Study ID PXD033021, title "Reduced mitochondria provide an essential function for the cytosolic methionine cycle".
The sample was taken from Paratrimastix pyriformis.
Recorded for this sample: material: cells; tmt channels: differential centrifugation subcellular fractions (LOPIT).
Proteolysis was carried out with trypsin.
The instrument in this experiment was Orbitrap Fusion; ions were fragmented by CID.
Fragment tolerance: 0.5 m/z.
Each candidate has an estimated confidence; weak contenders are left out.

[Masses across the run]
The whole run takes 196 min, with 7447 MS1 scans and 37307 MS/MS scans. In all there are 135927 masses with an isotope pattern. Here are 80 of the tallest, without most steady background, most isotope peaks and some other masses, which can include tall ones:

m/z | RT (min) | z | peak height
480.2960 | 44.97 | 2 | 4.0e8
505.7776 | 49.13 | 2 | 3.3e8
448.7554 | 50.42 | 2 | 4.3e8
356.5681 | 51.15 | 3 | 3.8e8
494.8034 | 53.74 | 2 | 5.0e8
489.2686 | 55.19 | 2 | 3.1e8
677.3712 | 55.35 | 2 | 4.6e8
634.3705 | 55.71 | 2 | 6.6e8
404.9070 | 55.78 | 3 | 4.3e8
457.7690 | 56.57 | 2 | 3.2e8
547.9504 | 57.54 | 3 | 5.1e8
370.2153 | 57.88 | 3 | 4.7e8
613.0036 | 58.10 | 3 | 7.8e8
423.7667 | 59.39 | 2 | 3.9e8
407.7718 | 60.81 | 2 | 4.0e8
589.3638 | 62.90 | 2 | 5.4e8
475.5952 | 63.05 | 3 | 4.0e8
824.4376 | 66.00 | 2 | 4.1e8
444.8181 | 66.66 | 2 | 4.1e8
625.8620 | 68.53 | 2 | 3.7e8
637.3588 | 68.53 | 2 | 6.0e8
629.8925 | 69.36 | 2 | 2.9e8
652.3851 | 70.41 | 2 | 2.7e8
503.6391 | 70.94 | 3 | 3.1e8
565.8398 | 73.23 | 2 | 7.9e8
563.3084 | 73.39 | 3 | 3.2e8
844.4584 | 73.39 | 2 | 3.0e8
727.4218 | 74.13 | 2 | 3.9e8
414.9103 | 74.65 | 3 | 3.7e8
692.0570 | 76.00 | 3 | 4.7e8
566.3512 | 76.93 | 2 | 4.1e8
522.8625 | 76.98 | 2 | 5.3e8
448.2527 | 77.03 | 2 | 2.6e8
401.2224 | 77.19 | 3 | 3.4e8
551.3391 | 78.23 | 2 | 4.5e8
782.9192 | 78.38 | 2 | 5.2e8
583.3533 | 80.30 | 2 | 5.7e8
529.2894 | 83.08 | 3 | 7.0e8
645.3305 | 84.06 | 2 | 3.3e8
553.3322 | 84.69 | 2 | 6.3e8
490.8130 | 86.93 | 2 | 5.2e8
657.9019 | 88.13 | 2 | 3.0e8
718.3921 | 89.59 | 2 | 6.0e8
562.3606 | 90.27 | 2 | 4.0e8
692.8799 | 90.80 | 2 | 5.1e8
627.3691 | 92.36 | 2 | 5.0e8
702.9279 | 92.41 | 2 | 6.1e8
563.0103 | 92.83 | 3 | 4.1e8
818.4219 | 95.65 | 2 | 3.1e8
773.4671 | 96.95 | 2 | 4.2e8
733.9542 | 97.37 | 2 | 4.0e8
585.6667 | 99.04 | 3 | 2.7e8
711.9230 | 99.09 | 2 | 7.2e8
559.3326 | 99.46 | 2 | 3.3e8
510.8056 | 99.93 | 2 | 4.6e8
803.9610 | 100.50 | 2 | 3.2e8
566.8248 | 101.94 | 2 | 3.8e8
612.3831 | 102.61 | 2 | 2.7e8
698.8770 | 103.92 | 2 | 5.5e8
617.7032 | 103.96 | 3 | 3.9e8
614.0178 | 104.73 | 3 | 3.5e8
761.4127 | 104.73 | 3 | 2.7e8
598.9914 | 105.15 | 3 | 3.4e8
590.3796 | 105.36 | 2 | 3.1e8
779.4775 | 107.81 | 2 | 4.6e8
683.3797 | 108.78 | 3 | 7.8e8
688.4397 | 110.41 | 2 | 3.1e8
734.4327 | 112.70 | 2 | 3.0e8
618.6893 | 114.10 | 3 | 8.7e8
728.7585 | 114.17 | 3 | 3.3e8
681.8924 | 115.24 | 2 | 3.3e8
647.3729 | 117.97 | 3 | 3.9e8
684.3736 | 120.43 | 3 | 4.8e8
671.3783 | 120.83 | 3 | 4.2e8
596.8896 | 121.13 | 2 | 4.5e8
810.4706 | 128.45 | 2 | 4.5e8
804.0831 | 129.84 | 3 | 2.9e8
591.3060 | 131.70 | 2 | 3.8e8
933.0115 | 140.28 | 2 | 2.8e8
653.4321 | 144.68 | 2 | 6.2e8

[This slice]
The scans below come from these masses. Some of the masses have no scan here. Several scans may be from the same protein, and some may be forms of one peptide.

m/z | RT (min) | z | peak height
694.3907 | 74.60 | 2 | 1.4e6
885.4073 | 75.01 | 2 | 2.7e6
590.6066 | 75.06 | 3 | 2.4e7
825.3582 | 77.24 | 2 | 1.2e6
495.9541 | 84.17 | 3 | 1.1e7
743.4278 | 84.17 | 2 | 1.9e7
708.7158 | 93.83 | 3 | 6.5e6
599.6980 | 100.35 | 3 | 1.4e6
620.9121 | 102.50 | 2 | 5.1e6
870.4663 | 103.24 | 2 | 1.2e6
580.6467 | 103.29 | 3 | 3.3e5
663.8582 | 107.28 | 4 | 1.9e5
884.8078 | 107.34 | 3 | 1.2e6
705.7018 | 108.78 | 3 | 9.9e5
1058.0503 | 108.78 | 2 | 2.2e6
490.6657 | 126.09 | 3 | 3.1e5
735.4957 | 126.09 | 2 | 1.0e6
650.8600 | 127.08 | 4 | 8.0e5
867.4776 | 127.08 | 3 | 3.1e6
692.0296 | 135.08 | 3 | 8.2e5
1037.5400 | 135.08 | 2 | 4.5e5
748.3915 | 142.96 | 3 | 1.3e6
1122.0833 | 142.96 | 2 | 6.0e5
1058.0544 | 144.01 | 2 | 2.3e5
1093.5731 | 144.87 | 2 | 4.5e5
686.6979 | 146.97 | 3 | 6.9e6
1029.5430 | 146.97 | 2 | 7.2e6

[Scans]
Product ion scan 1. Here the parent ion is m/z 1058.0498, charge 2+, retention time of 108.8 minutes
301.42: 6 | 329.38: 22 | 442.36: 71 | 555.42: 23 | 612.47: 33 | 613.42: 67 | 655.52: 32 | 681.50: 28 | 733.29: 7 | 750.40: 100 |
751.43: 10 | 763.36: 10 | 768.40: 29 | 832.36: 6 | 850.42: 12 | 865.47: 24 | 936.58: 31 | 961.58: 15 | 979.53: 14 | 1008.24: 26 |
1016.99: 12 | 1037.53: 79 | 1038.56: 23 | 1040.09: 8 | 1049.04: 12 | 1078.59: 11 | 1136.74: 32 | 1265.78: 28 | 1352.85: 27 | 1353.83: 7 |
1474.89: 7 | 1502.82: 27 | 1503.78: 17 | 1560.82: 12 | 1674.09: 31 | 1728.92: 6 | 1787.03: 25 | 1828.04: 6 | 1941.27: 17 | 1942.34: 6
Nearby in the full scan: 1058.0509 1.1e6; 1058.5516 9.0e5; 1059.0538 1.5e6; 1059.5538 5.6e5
ID: (tmt)-VILGC(triox)SEVTADHPEVIR (prob. 0.90)
Ions assigned: a1 = 301.42, b1 = 329.38, b2 = 442.36, b3 = 555.42, b4 = 612.47, y5 = 613.42, y6-NH3 = 733.29, y6 = 750.40, y6 iso1 = 751.43, b5 = 763.36, b6-H2O = 832.36, b6 = 850.42, y7 = 865.47, y8 = 936.58, b7-H2O = 961.58, b7 = 979.53, y9 = 1037.53, y9 iso1 = 1038.56, prec-H2O 2+ = 1049.04, b8 = 1078.59, y10 = 1136.74, y11 = 1265.78, y12 = 1352.85, y12 iso1 = 1353.83, a12 = 1474.89, b12 = 1502.82, y14 = 1560.82, y15 = 1674.09, b14 = 1728.92, y16 = 1787.03, b15 = 1828.04, b16 = 1941.27, b16 iso1 = 1942.34

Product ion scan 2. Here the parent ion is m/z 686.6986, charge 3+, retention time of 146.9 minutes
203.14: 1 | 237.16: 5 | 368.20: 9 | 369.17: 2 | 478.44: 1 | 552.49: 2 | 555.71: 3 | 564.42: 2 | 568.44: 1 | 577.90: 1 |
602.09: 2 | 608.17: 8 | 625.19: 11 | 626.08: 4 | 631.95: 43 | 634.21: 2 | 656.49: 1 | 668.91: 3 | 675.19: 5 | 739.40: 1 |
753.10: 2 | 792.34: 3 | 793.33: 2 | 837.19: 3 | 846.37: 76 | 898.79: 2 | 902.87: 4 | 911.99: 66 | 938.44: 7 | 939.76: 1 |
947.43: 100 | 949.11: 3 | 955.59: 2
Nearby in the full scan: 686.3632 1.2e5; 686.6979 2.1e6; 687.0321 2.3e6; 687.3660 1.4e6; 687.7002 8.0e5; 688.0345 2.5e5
ID: (tmt)-VLLIDDGPTLTHGEMAF (prob. 0.99)
Ions assigned: y2 = 237.16, y3 = 368.20, y3 iso1 = 369.17, y10 2+ = 552.49, b10-H2O 2+ = 625.19, b12 2+ = 753.10, y7 = 792.34, y7 iso1 = 793.33, b14-H2O 2+ = 837.19, b14 2+ = 846.37, b16 2+ = 947.43, b7 = 955.59

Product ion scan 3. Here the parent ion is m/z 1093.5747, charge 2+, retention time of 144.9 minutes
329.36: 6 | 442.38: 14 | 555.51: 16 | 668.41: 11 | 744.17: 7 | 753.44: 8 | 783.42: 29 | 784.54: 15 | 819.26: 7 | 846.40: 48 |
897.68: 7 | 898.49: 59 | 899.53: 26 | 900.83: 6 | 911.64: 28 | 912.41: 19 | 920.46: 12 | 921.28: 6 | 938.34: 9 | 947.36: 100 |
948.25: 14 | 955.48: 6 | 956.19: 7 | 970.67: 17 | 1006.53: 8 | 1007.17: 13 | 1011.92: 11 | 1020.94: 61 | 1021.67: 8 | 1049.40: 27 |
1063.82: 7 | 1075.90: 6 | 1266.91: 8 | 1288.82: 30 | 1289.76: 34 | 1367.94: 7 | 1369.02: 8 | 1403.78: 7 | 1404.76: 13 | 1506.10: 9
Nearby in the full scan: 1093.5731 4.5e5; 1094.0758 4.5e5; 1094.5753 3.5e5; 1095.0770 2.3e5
Compared with scan 2, the neutral mass is about 128.06 Da heavier. Recurring here: scan 2's b7, b14 2+ and b16 2+. Shifted by that mass: that scan's y7 to 920.46 (y9 here).
ID: (tmt)-VLLIDDGPTLTHGEMAFGA (prob. 0.99)
Ions assigned: b1 = 329.36, b2 = 442.38, b3 = 555.51, b4 = 668.41, b5 = 783.42, b5 iso1 = 784.54, y8 = 819.26, b14 2+ = 846.40, b6 = 898.49, b6 iso1 = 899.53, b15 2+ = 911.64, y9 = 920.46, y9 iso1 = 921.28, b16 2+ = 947.36, b7 = 955.48, b17 2+ = 1020.94, b18 2+ = 1049.40, b10 = 1266.91, y13 = 1288.82, b11 = 1367.94, y14 = 1403.78

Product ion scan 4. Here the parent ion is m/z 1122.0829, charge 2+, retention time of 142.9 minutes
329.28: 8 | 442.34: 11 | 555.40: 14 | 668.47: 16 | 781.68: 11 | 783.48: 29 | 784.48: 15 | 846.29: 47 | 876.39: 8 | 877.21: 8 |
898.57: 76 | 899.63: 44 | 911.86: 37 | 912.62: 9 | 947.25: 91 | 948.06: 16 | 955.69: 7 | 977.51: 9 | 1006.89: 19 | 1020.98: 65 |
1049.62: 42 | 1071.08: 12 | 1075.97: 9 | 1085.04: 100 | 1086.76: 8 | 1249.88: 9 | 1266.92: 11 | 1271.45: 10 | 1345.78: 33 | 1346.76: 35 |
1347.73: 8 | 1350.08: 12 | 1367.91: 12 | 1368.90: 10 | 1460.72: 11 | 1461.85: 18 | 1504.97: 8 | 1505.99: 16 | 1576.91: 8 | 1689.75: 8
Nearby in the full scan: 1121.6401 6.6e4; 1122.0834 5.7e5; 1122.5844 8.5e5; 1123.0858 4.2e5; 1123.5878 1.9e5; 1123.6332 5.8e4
Relative to scan 3, this peptide measures about 57.02 Da heavier. Recurring here: scan 3's b6, b7, b10, b11, b14 2+, b15 2+, b16 2+ and b17 2+. Moved by the same mass: that scan's y8 to 876.39 (y9 here), y9 to 977.51 (y10 here), y13 to 1345.78 (y14 here), y14 to 1460.72 (y15 here).
ID: (tmt)-VLLIDDGPTLTHGEMAFGAG (prob. 0.99)
Ions assigned: b1 = 329.28, b2 = 442.34, b3 = 555.40, b4 = 668.47, b13 2+ = 781.68, b5 = 783.48, b5 iso1 = 784.48, b14 2+ = 846.29, y9 = 876.39, b6 = 898.57, b6 iso1 = 899.63, b15 2+ = 911.86, b16 2+ = 947.25, b7 = 955.69, y10 = 977.51, b17 2+ = 1020.98, b19 2+ = 1085.04, b10 = 1266.92, y14 = 1345.78, y14 iso1 = 1346.76, b11 = 1367.91, b11 iso1 = 1368.90, y15 = 1460.72, b12 = 1504.97

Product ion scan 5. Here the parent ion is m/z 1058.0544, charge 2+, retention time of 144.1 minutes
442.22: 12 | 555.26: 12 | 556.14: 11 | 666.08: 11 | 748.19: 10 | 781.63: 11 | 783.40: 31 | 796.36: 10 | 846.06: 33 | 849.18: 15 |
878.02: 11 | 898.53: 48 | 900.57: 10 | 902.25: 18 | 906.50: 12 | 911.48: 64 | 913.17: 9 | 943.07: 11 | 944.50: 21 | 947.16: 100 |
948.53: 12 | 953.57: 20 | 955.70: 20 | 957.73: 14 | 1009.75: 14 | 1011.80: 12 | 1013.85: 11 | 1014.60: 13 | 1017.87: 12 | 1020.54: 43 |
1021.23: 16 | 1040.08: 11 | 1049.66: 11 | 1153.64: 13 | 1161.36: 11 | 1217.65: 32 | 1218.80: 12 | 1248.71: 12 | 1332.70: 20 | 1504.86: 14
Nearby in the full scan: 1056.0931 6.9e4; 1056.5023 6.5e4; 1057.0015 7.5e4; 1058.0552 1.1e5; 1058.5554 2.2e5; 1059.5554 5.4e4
Relative to scan 2, the neutral mass is about 57.02 Da heavier. The peaks in common include that scan's b7, b14 2+ and b16 2+. Moved by the same mass: that scan's y7 to 849.18 (y8 here).
ID: (tmt)-VLLIDDGPTLTHGEMAFG (prob. 0.99)
Ions assigned: b2 = 442.22, b3 = 555.26, y7 = 748.19, b5 = 783.40, b14 2+ = 846.06, y8 = 849.18, b6 = 898.53, b15 2+ = 911.48, y9-H2O = 944.50, b16 2+ = 947.16, b7 = 955.70, b17 2+ = 1020.54, b9 = 1153.64, y12 = 1217.65, y12 iso1 = 1218.80, b10-H2O = 1248.71, y13 = 1332.70, b12 = 1504.86

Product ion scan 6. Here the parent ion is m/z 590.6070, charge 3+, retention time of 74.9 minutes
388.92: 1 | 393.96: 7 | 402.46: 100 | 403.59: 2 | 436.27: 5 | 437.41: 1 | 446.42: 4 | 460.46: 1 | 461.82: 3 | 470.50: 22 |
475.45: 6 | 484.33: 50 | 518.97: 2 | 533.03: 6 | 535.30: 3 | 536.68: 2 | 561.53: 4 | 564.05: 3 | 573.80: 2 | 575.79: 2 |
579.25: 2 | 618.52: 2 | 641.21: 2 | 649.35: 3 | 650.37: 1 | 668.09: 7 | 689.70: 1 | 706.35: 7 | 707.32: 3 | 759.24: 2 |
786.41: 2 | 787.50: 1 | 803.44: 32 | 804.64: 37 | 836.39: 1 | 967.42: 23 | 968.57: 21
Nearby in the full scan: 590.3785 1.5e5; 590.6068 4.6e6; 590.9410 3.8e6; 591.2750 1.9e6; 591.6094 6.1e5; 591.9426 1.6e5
ID: SGHEVMYYPGNVNFR (prob. 0.99)
Ions assigned: y7 2+ = 402.46, y3 = 436.27, y3 iso1 = 437.41, b9 2+ = 533.03, y4 = 535.30, b11 2+ = 618.52, b6 = 641.21, y5 = 649.35, y5 iso1 = 650.37, b12 2+ = 668.09, y6 = 706.35, y6 iso1 = 707.32, y7 = 803.44, b8 = 967.42

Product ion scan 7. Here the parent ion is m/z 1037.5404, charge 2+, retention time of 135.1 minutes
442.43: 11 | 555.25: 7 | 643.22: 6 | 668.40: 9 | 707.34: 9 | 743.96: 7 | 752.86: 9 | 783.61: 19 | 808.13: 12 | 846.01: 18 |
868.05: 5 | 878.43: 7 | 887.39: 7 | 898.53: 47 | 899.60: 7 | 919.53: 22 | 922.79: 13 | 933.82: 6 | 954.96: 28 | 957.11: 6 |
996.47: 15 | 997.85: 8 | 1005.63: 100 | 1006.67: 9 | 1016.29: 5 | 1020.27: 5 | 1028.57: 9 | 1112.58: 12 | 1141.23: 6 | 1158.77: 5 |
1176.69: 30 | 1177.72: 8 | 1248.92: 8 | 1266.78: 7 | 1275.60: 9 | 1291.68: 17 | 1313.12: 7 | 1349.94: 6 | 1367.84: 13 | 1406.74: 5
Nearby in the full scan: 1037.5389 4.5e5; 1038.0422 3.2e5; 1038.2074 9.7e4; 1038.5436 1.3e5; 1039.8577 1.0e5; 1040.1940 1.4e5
Compared with scan 5, the neutral mass is about 41.03 Da lighter. The peaks in common include that scan's b2, b3, b5, b6 and b14 2+. Shifted by that mass: scan 5's y7 to 707.34 (y6 here), y12 to 1176.69 (y11 here), y13 to 1291.68 (y12 here).
ID: (tmt)-VLLIDDGPTLTHGEM(ox)AF (prob. 0.99)
Ions assigned: b2 = 442.43, b3 = 555.25, b4 = 668.40, y6 = 707.34, b5 = 783.61, y15-H2O 2+ or y7 = 808.13, b14 2+ = 846.01, b6 = 898.53, b6 iso1 = 899.60, b15 2+ = 919.53, b16 2+ = 954.96, prec-H2O 2+ = 1028.57, y11-H2O = 1158.77, y11 = 1176.69, y11 iso1 = 1177.72, b10-H2O = 1248.92, b10 = 1266.78, y12 = 1291.68, b11-H2O = 1349.94, b11 = 1367.84, y13 = 1406.74

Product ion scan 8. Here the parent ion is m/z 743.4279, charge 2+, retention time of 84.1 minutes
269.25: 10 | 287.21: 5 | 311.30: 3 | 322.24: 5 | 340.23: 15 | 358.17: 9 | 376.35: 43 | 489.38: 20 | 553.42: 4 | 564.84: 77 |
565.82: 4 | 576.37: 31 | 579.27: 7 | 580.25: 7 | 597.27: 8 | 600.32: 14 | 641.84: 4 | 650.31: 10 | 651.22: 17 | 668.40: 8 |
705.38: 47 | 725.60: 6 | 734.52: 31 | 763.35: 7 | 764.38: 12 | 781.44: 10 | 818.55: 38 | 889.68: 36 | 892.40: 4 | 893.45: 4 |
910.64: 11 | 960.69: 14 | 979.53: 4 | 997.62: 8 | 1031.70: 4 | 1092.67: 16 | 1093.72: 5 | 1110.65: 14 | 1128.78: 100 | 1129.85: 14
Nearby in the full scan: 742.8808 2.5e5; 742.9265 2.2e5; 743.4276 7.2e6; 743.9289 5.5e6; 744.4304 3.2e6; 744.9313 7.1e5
ID: ANTAPAAAIESIK(tmt) (prob. 0.99)
Ions assigned: b3-H2O = 269.25, b3 = 287.21, b4-H2O = 340.23, b4 = 358.17, y1 = 376.35, y2 = 489.38, y9 2+ = 564.84, y3 = 576.37, b7-H2O = 579.27, b7 = 597.27, y10 2+ = 600.32, b8-H2O = 650.31, y11 2+ or b8-NH3 = 651.22, b8 = 668.40, y4 = 705.38, prec-H2O 2+ = 734.52, b9-H2O = 763.35, b9-NH3 = 764.38, b9 = 781.44, y5 = 818.55, y6 = 889.68, b10-H2O = 892.40, b10-NH3 = 893.45, b10 = 910.64, y7 = 960.69, b11-H2O = 979.53, b11 = 997.62, y8 = 1031.70, b12-H2O = 1092.67, b12 = 1110.65, y9 = 1128.78, y9 iso1 = 1129.85

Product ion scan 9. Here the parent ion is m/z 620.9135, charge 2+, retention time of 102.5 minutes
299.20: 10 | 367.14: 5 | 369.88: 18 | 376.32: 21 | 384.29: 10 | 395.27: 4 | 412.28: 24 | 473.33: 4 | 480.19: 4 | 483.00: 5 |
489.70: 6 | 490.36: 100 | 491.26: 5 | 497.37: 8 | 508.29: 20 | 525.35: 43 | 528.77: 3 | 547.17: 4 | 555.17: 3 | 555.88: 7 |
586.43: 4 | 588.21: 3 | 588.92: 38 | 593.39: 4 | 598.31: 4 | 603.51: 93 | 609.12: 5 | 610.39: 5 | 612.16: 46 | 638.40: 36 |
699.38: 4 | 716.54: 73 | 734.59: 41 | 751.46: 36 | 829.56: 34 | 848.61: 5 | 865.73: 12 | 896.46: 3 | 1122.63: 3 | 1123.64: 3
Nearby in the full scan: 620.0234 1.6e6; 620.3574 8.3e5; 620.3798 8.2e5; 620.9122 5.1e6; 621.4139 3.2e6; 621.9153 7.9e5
ID: IANIILINK(tmt) (prob. 0.99)
Ions assigned: b3 = 299.20, y1 = 376.32, a4 = 384.29, b4-NH3 = 395.27, b4 = 412.28, y2-NH3 = 473.33, y2 = 490.36, y2 iso1 = 491.26, a5 = 497.37, b5-NH3 = 508.29, b5 = 525.35, y3-NH3 = 586.43, y3 = 603.51, a6 = 610.39, prec-H2O 2+ = 612.16, b6 = 638.40, y4 = 716.54, b7 = 751.46, y5 = 829.56, b8-NH3 = 848.61, b8 = 865.73

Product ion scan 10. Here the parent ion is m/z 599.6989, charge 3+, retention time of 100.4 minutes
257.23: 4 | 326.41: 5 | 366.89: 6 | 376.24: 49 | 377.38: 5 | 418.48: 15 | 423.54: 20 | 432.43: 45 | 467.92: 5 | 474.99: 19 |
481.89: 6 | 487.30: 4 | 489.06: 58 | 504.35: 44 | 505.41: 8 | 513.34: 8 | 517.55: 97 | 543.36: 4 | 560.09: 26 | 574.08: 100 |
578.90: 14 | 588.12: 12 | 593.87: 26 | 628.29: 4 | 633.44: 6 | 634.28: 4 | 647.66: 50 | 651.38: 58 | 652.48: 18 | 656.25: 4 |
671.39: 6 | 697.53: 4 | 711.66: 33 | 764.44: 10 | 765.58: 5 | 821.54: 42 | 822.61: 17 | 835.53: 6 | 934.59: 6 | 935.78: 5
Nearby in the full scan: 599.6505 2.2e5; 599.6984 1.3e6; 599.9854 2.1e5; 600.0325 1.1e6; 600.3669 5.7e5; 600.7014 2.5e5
ID: (tmt)-PAAHGSLIGIFQK(tmt) (prob. 0.99)
Ions assigned: y1 = 376.24, y1 iso1 = 377.38, b7 2+ = 432.43, y6 2+ = 467.92, y2-NH3 = 487.30, b8 2+ = 489.06, y2 = 504.35, y2 iso1 = 505.41, b9 2+ = 517.55, b10 2+ = 574.08, prec-H2O 3+ = 593.87, y3-H2O = 633.44, b11 2+ = 647.66, y3 = 651.38, y3 iso1 = 652.48, b12 2+ = 711.66, y4 = 764.44, y4 iso1 = 765.58, y5 = 821.54, y5 iso1 = 822.61, y6 = 934.59

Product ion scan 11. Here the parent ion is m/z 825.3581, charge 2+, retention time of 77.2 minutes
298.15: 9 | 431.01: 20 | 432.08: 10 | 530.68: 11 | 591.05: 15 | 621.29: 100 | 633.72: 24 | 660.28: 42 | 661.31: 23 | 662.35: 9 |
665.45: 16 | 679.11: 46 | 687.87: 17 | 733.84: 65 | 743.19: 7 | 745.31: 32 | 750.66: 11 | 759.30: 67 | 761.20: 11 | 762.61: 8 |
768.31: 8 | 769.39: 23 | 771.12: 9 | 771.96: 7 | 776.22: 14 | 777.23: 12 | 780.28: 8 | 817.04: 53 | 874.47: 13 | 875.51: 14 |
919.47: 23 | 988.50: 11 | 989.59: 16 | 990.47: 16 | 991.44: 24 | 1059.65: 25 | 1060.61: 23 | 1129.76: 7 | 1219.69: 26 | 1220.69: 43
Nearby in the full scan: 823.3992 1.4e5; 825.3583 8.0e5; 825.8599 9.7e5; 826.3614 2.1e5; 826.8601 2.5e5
ID: (tmt)-DLSDTINAC(cam)HC(cam)D (prob. 0.99)
Ions assigned: y3 = 431.01, y4 = 591.05, b4 = 660.28, b4 iso1 = 661.31, b10 2+ = 679.11, b5-H2O = 743.19, b11 2+ or y6-NH3 = 759.30, b5 = 761.20, y6 = 776.22, b6 = 874.47, b7 = 988.50, b8 = 1059.65, b9 = 1219.69

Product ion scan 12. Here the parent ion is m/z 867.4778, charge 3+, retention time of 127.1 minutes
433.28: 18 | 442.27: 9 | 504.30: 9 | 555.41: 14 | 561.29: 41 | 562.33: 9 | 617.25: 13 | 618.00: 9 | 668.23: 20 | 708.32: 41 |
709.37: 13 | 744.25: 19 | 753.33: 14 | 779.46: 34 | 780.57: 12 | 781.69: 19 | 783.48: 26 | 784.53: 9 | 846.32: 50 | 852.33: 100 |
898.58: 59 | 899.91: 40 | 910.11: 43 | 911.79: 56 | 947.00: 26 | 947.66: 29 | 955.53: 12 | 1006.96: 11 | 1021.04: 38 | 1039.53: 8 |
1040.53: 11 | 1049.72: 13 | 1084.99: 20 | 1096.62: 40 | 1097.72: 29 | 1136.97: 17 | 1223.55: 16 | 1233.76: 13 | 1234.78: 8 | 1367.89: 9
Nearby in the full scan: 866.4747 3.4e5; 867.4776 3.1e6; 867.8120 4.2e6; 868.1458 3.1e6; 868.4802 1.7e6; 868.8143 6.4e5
Against scan 4, the neutral mass is about 357.26 Da heavier. The peaks in common include that scan's b6, b7, b11, b13 2+, b14 2+, b15 2+, b16 2+ and b19 2+.
ID: (tmt)-VLLIDDGPTLTHGEMAFGAGK(tmt) (prob. 0.99)
Ions assigned: y2 = 433.28, b2 = 442.27, y3 = 504.30, b3 = 555.41, y4 = 561.29, y4 iso1 = 562.33, y10 2+ = 617.25, y11 2+ = 668.23, y5 = 708.32, y5 iso1 = 709.37, b12 2+ = 753.33, y6 = 779.46, y6 iso1 = 780.57, b13 2+ = 781.69, b5 = 783.48, b5 iso1 = 784.53, b14 2+ = 846.32, y15 2+ = 852.33, b6 = 898.58, b15 2+ = 911.79, b16 2+ = 947.00, b7 = 955.53, y8 = 1039.53, b18-H2O 2+ or b18-NH3 2+ = 1040.53, b19 2+ = 1084.99, y9 = 1096.62, y9 iso1 = 1097.72, y20 2+ = 1136.97, b11 = 1367.89

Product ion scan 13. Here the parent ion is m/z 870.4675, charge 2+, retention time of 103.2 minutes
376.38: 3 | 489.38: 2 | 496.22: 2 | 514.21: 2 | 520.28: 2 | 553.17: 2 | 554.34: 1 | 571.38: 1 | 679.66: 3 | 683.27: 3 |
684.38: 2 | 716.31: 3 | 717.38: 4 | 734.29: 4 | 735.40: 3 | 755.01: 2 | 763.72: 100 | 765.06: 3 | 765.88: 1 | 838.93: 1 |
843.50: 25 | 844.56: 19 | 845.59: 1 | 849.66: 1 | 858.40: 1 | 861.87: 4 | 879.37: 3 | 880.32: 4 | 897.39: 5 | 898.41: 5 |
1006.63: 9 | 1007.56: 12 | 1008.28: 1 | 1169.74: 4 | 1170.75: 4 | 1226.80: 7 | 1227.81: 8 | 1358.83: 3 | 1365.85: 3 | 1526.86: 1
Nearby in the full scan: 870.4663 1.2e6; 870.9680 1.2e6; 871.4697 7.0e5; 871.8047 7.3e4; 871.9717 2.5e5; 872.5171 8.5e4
ID: TLPAMGYYPEQIK(tmt) (prob. 0.99)
Ions assigned: y1 = 376.38, y2 = 489.38, b6 = 571.38, y9 2+ = 679.66, b7-H2O = 716.31, b7-NH3 = 717.38, b7 = 734.29, y11 2+ = 763.72, y5 = 843.50, b8-H2O = 879.37, b8 = 897.39, y6 = 1006.63, y7 = 1169.74, y8 = 1226.80

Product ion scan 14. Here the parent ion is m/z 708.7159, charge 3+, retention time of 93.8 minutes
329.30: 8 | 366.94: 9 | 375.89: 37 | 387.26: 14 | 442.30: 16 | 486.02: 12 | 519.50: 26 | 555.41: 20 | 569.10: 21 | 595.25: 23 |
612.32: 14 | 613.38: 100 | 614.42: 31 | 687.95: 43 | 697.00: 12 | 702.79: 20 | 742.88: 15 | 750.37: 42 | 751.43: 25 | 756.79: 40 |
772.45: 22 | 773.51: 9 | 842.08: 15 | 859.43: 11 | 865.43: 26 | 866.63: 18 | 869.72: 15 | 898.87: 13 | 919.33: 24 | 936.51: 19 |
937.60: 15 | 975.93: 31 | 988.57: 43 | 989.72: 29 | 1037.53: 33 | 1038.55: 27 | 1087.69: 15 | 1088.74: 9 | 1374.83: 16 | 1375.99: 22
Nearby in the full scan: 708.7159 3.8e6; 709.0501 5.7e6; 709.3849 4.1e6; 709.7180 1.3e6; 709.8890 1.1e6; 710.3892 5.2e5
Compared with scan 1, the neutral mass is about 9.04 Da heavier. Shared peaks include scan 1's b2, b3, b4, y5, y6, y7, y8 and y9. Moved by the same mass: scan 1's b5 to 772.45, b6 to 859.43, b7 to 988.57, b8 to 1087.69.
ID: (tmt)-VILGC(cam)SEVTADHPEVIR (prob. 0.99)
Ions assigned: b1 = 329.30, y6 2+ = 375.89, y3 = 387.26, b2 = 442.30, y9 2+ = 519.50, b3 = 555.41, y10 2+ = 569.10, b9 2+ or y5-H2O = 595.25, b4 = 612.32, y5 = 613.38, y5 iso1 = 614.42, b11 2+ = 687.95, prec-H2O 3+ = 702.79, y6 = 750.37, y6 iso1 = 751.43, y13 2+ or b12 2+ = 756.79, b5 = 772.45, b5 iso1 = 773.51, y15 2+ = 842.08, b6 = 859.43, y7 = 865.43, y7 iso1 = 866.63, b14 2+ = 869.72, y16 2+ = 898.87, y8 = 936.51, b16 2+ = 975.93, b7 = 988.57, b7 iso1 = 989.72, y9 = 1037.53, y9 iso1 = 1038.55, b8 = 1087.69, b8 iso1 = 1088.74, b11 = 1374.83

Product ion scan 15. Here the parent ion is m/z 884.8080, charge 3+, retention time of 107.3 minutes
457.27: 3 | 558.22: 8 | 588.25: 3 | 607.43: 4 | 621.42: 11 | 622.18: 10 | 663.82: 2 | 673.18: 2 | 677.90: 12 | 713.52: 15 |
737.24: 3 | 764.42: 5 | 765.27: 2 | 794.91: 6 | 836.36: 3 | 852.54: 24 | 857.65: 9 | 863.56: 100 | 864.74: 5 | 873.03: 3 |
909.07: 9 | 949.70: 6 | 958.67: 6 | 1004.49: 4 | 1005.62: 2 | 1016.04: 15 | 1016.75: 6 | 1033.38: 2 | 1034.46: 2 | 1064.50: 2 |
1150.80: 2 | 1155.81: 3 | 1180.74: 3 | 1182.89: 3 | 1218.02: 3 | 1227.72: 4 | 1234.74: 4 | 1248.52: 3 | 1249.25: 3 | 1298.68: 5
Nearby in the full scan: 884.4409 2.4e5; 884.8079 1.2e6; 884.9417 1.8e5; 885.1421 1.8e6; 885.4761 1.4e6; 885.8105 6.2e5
ID: (tmt)-INK(tmt)PTTQIAYDLVDM(ox)GENR (prob. 0.99)
Ions assigned: b7 2+ = 621.42, b8 2+ = 677.90, b9 2+ = 713.52, y6 = 737.24, y7 = 836.36, b11 2+ = 852.54, b12 2+ = 909.07, b13 2+ = 958.67, b14 2+ = 1016.04, y9 = 1064.50, y18 2+ = 1155.81, b17 2+ = 1182.89, y10 = 1227.72, y11 = 1298.68

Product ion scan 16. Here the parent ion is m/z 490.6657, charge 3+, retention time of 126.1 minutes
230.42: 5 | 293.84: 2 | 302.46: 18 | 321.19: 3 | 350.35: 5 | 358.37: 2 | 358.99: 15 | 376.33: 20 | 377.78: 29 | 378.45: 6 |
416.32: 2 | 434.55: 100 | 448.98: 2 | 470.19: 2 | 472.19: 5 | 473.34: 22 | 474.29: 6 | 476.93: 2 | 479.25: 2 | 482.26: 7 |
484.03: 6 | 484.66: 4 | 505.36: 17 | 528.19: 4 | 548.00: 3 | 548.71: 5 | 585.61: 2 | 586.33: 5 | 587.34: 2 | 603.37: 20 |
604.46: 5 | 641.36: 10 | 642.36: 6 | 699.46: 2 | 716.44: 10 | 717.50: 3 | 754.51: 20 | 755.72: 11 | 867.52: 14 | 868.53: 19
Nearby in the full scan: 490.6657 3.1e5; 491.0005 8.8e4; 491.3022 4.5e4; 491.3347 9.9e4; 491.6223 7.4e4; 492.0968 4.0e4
Against scan 9, the neutral mass is about 229.16 Da heavier. Shared peaks include scan 9's y1, y3 and y4. Moved by the same mass: that scan's b3 to 528.19, b4 to 641.36, b5 to 754.51, b6 to 867.52.
ID: (tmt)-IANIILINK(tmt) (prob. 0.99)
Ions assigned: y3 2+ = 302.46, b4 2+ = 321.19, y4 2+ = 358.99, y1 = 376.33, b5 2+ = 377.78, b6 2+ = 434.55, y2-NH3 = 473.34, y2-NH3 iso1 = 474.29, b3 = 528.19, b8 2+ = 548.00, y3-NH3 = 586.33, y3-NH3 iso1 = 587.34, y3 = 603.37, y3 iso1 = 604.46, b4 = 641.36, b4 iso1 = 642.36, y4-NH3 = 699.46, y4 = 716.44, y4 iso1 = 717.50, b5 = 754.51, b6 = 867.52

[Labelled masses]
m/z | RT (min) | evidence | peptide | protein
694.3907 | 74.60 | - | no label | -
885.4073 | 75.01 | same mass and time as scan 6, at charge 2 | SGHEVMYYPGNVNFR | Cobalamin synthesis protein P47K (A0ABQ8UME8)
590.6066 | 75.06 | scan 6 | SGHEVMYYPGNVNFR | Cobalamin synthesis protein P47K (A0ABQ8UME8)
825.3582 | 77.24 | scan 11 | (tmt)-DLSDTINAC(cam)HC(cam)D | Cobalamin synthesis protein P47K (A0ABQ8UME8)
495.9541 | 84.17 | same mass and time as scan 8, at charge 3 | ANTAPAAAIESIK(tmt) | Cobalamin synthesis protein P47K (A0ABQ8UME8)
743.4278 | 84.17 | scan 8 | ANTAPAAAIESIK(tmt) | Cobalamin synthesis protein P47K (A0ABQ8UME8)
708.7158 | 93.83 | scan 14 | (tmt)-VILGC(cam)SEVTADHPEVIR | Cobalamin synthesis protein P47K (A0ABQ8UME8)
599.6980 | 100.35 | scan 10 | (tmt)-PAAHGSLIGIFQK(tmt) | Cobalamin synthesis protein P47K (A0ABQ8UME8)
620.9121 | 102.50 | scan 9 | IANIILINK(tmt) | Cobalamin synthesis protein P47K (A0ABQ8UME8)
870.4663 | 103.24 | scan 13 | TLPAMGYYPEQIK(tmt) | Cobalamin synthesis protein P47K (A0ABQ8UME8)
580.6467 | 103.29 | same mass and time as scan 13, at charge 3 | TLPAMGYYPEQIK(tmt) | Cobalamin synthesis protein P47K (A0ABQ8UME8)
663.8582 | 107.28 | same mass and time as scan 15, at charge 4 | (tmt)-INK(tmt)PTTQIAYDLVDM(ox)GENR | Cobalamin synthesis protein P47K (A0ABQ8UME8)
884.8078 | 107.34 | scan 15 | (tmt)-INK(tmt)PTTQIAYDLVDM(ox)GENR | Cobalamin synthesis protein P47K (A0ABQ8UME8)
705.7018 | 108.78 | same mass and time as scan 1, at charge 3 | (tmt)-VILGC(triox)SEVTADHPEVIR | Cobalamin synthesis protein P47K (A0ABQ8UME8)
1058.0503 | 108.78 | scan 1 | (tmt)-VILGC(triox)SEVTADHPEVIR | Cobalamin synthesis protein P47K (A0ABQ8UME8)
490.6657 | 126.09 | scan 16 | (tmt)-IANIILINK(tmt) | Cobalamin synthesis protein P47K (A0ABQ8UME8)
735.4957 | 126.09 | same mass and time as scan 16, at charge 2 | (tmt)-IANIILINK(tmt) | Cobalamin synthesis protein P47K (A0ABQ8UME8)
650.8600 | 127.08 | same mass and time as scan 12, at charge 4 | (tmt)-VLLIDDGPTLTHGEMAFGAGK(tmt) | Cobalamin synthesis protein P47K (A0ABQ8UME8)
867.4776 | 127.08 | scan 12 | (tmt)-VLLIDDGPTLTHGEMAFGAGK(tmt) | Cobalamin synthesis protein P47K (A0ABQ8UME8)
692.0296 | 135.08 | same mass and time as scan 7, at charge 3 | (tmt)-VLLIDDGPTLTHGEM(ox)AF | Cobalamin synthesis protein P47K (A0ABQ8UME8)
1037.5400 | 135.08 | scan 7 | (tmt)-VLLIDDGPTLTHGEM(ox)AF | Cobalamin synthesis protein P47K (A0ABQ8UME8)
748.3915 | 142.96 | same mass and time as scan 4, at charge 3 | (tmt)-VLLIDDGPTLTHGEMAFGAG | Cobalamin synthesis protein P47K (A0ABQ8UME8)
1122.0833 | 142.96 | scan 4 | (tmt)-VLLIDDGPTLTHGEMAFGAG | Cobalamin synthesis protein P47K (A0ABQ8UME8)
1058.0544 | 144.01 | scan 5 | (tmt)-VLLIDDGPTLTHGEMAFG | Cobalamin synthesis protein P47K (A0ABQ8UME8)
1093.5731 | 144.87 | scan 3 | (tmt)-VLLIDDGPTLTHGEMAFGA | Cobalamin synthesis protein P47K (A0ABQ8UME8)
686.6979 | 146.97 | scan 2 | (tmt)-VLLIDDGPTLTHGEMAF | Cobalamin synthesis protein P47K (A0ABQ8UME8)
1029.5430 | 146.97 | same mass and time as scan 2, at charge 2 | (tmt)-VLLIDDGPTLTHGEMAF | Cobalamin synthesis protein P47K (A0ABQ8UME8)

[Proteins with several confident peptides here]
- Scans 1, 2, 3, 4, 5, 6, 7, 8, 9, 10, 11, 12, 13, 14, 15 and 16: 13 peptides of Cobalamin synthesis protein P47K (PAPYR_6463, A0ABQ8UME8). These scans cover residues 808-844, 856-872, 876-896, 912-924, 931-955 and 971-989 of its 1007 residues.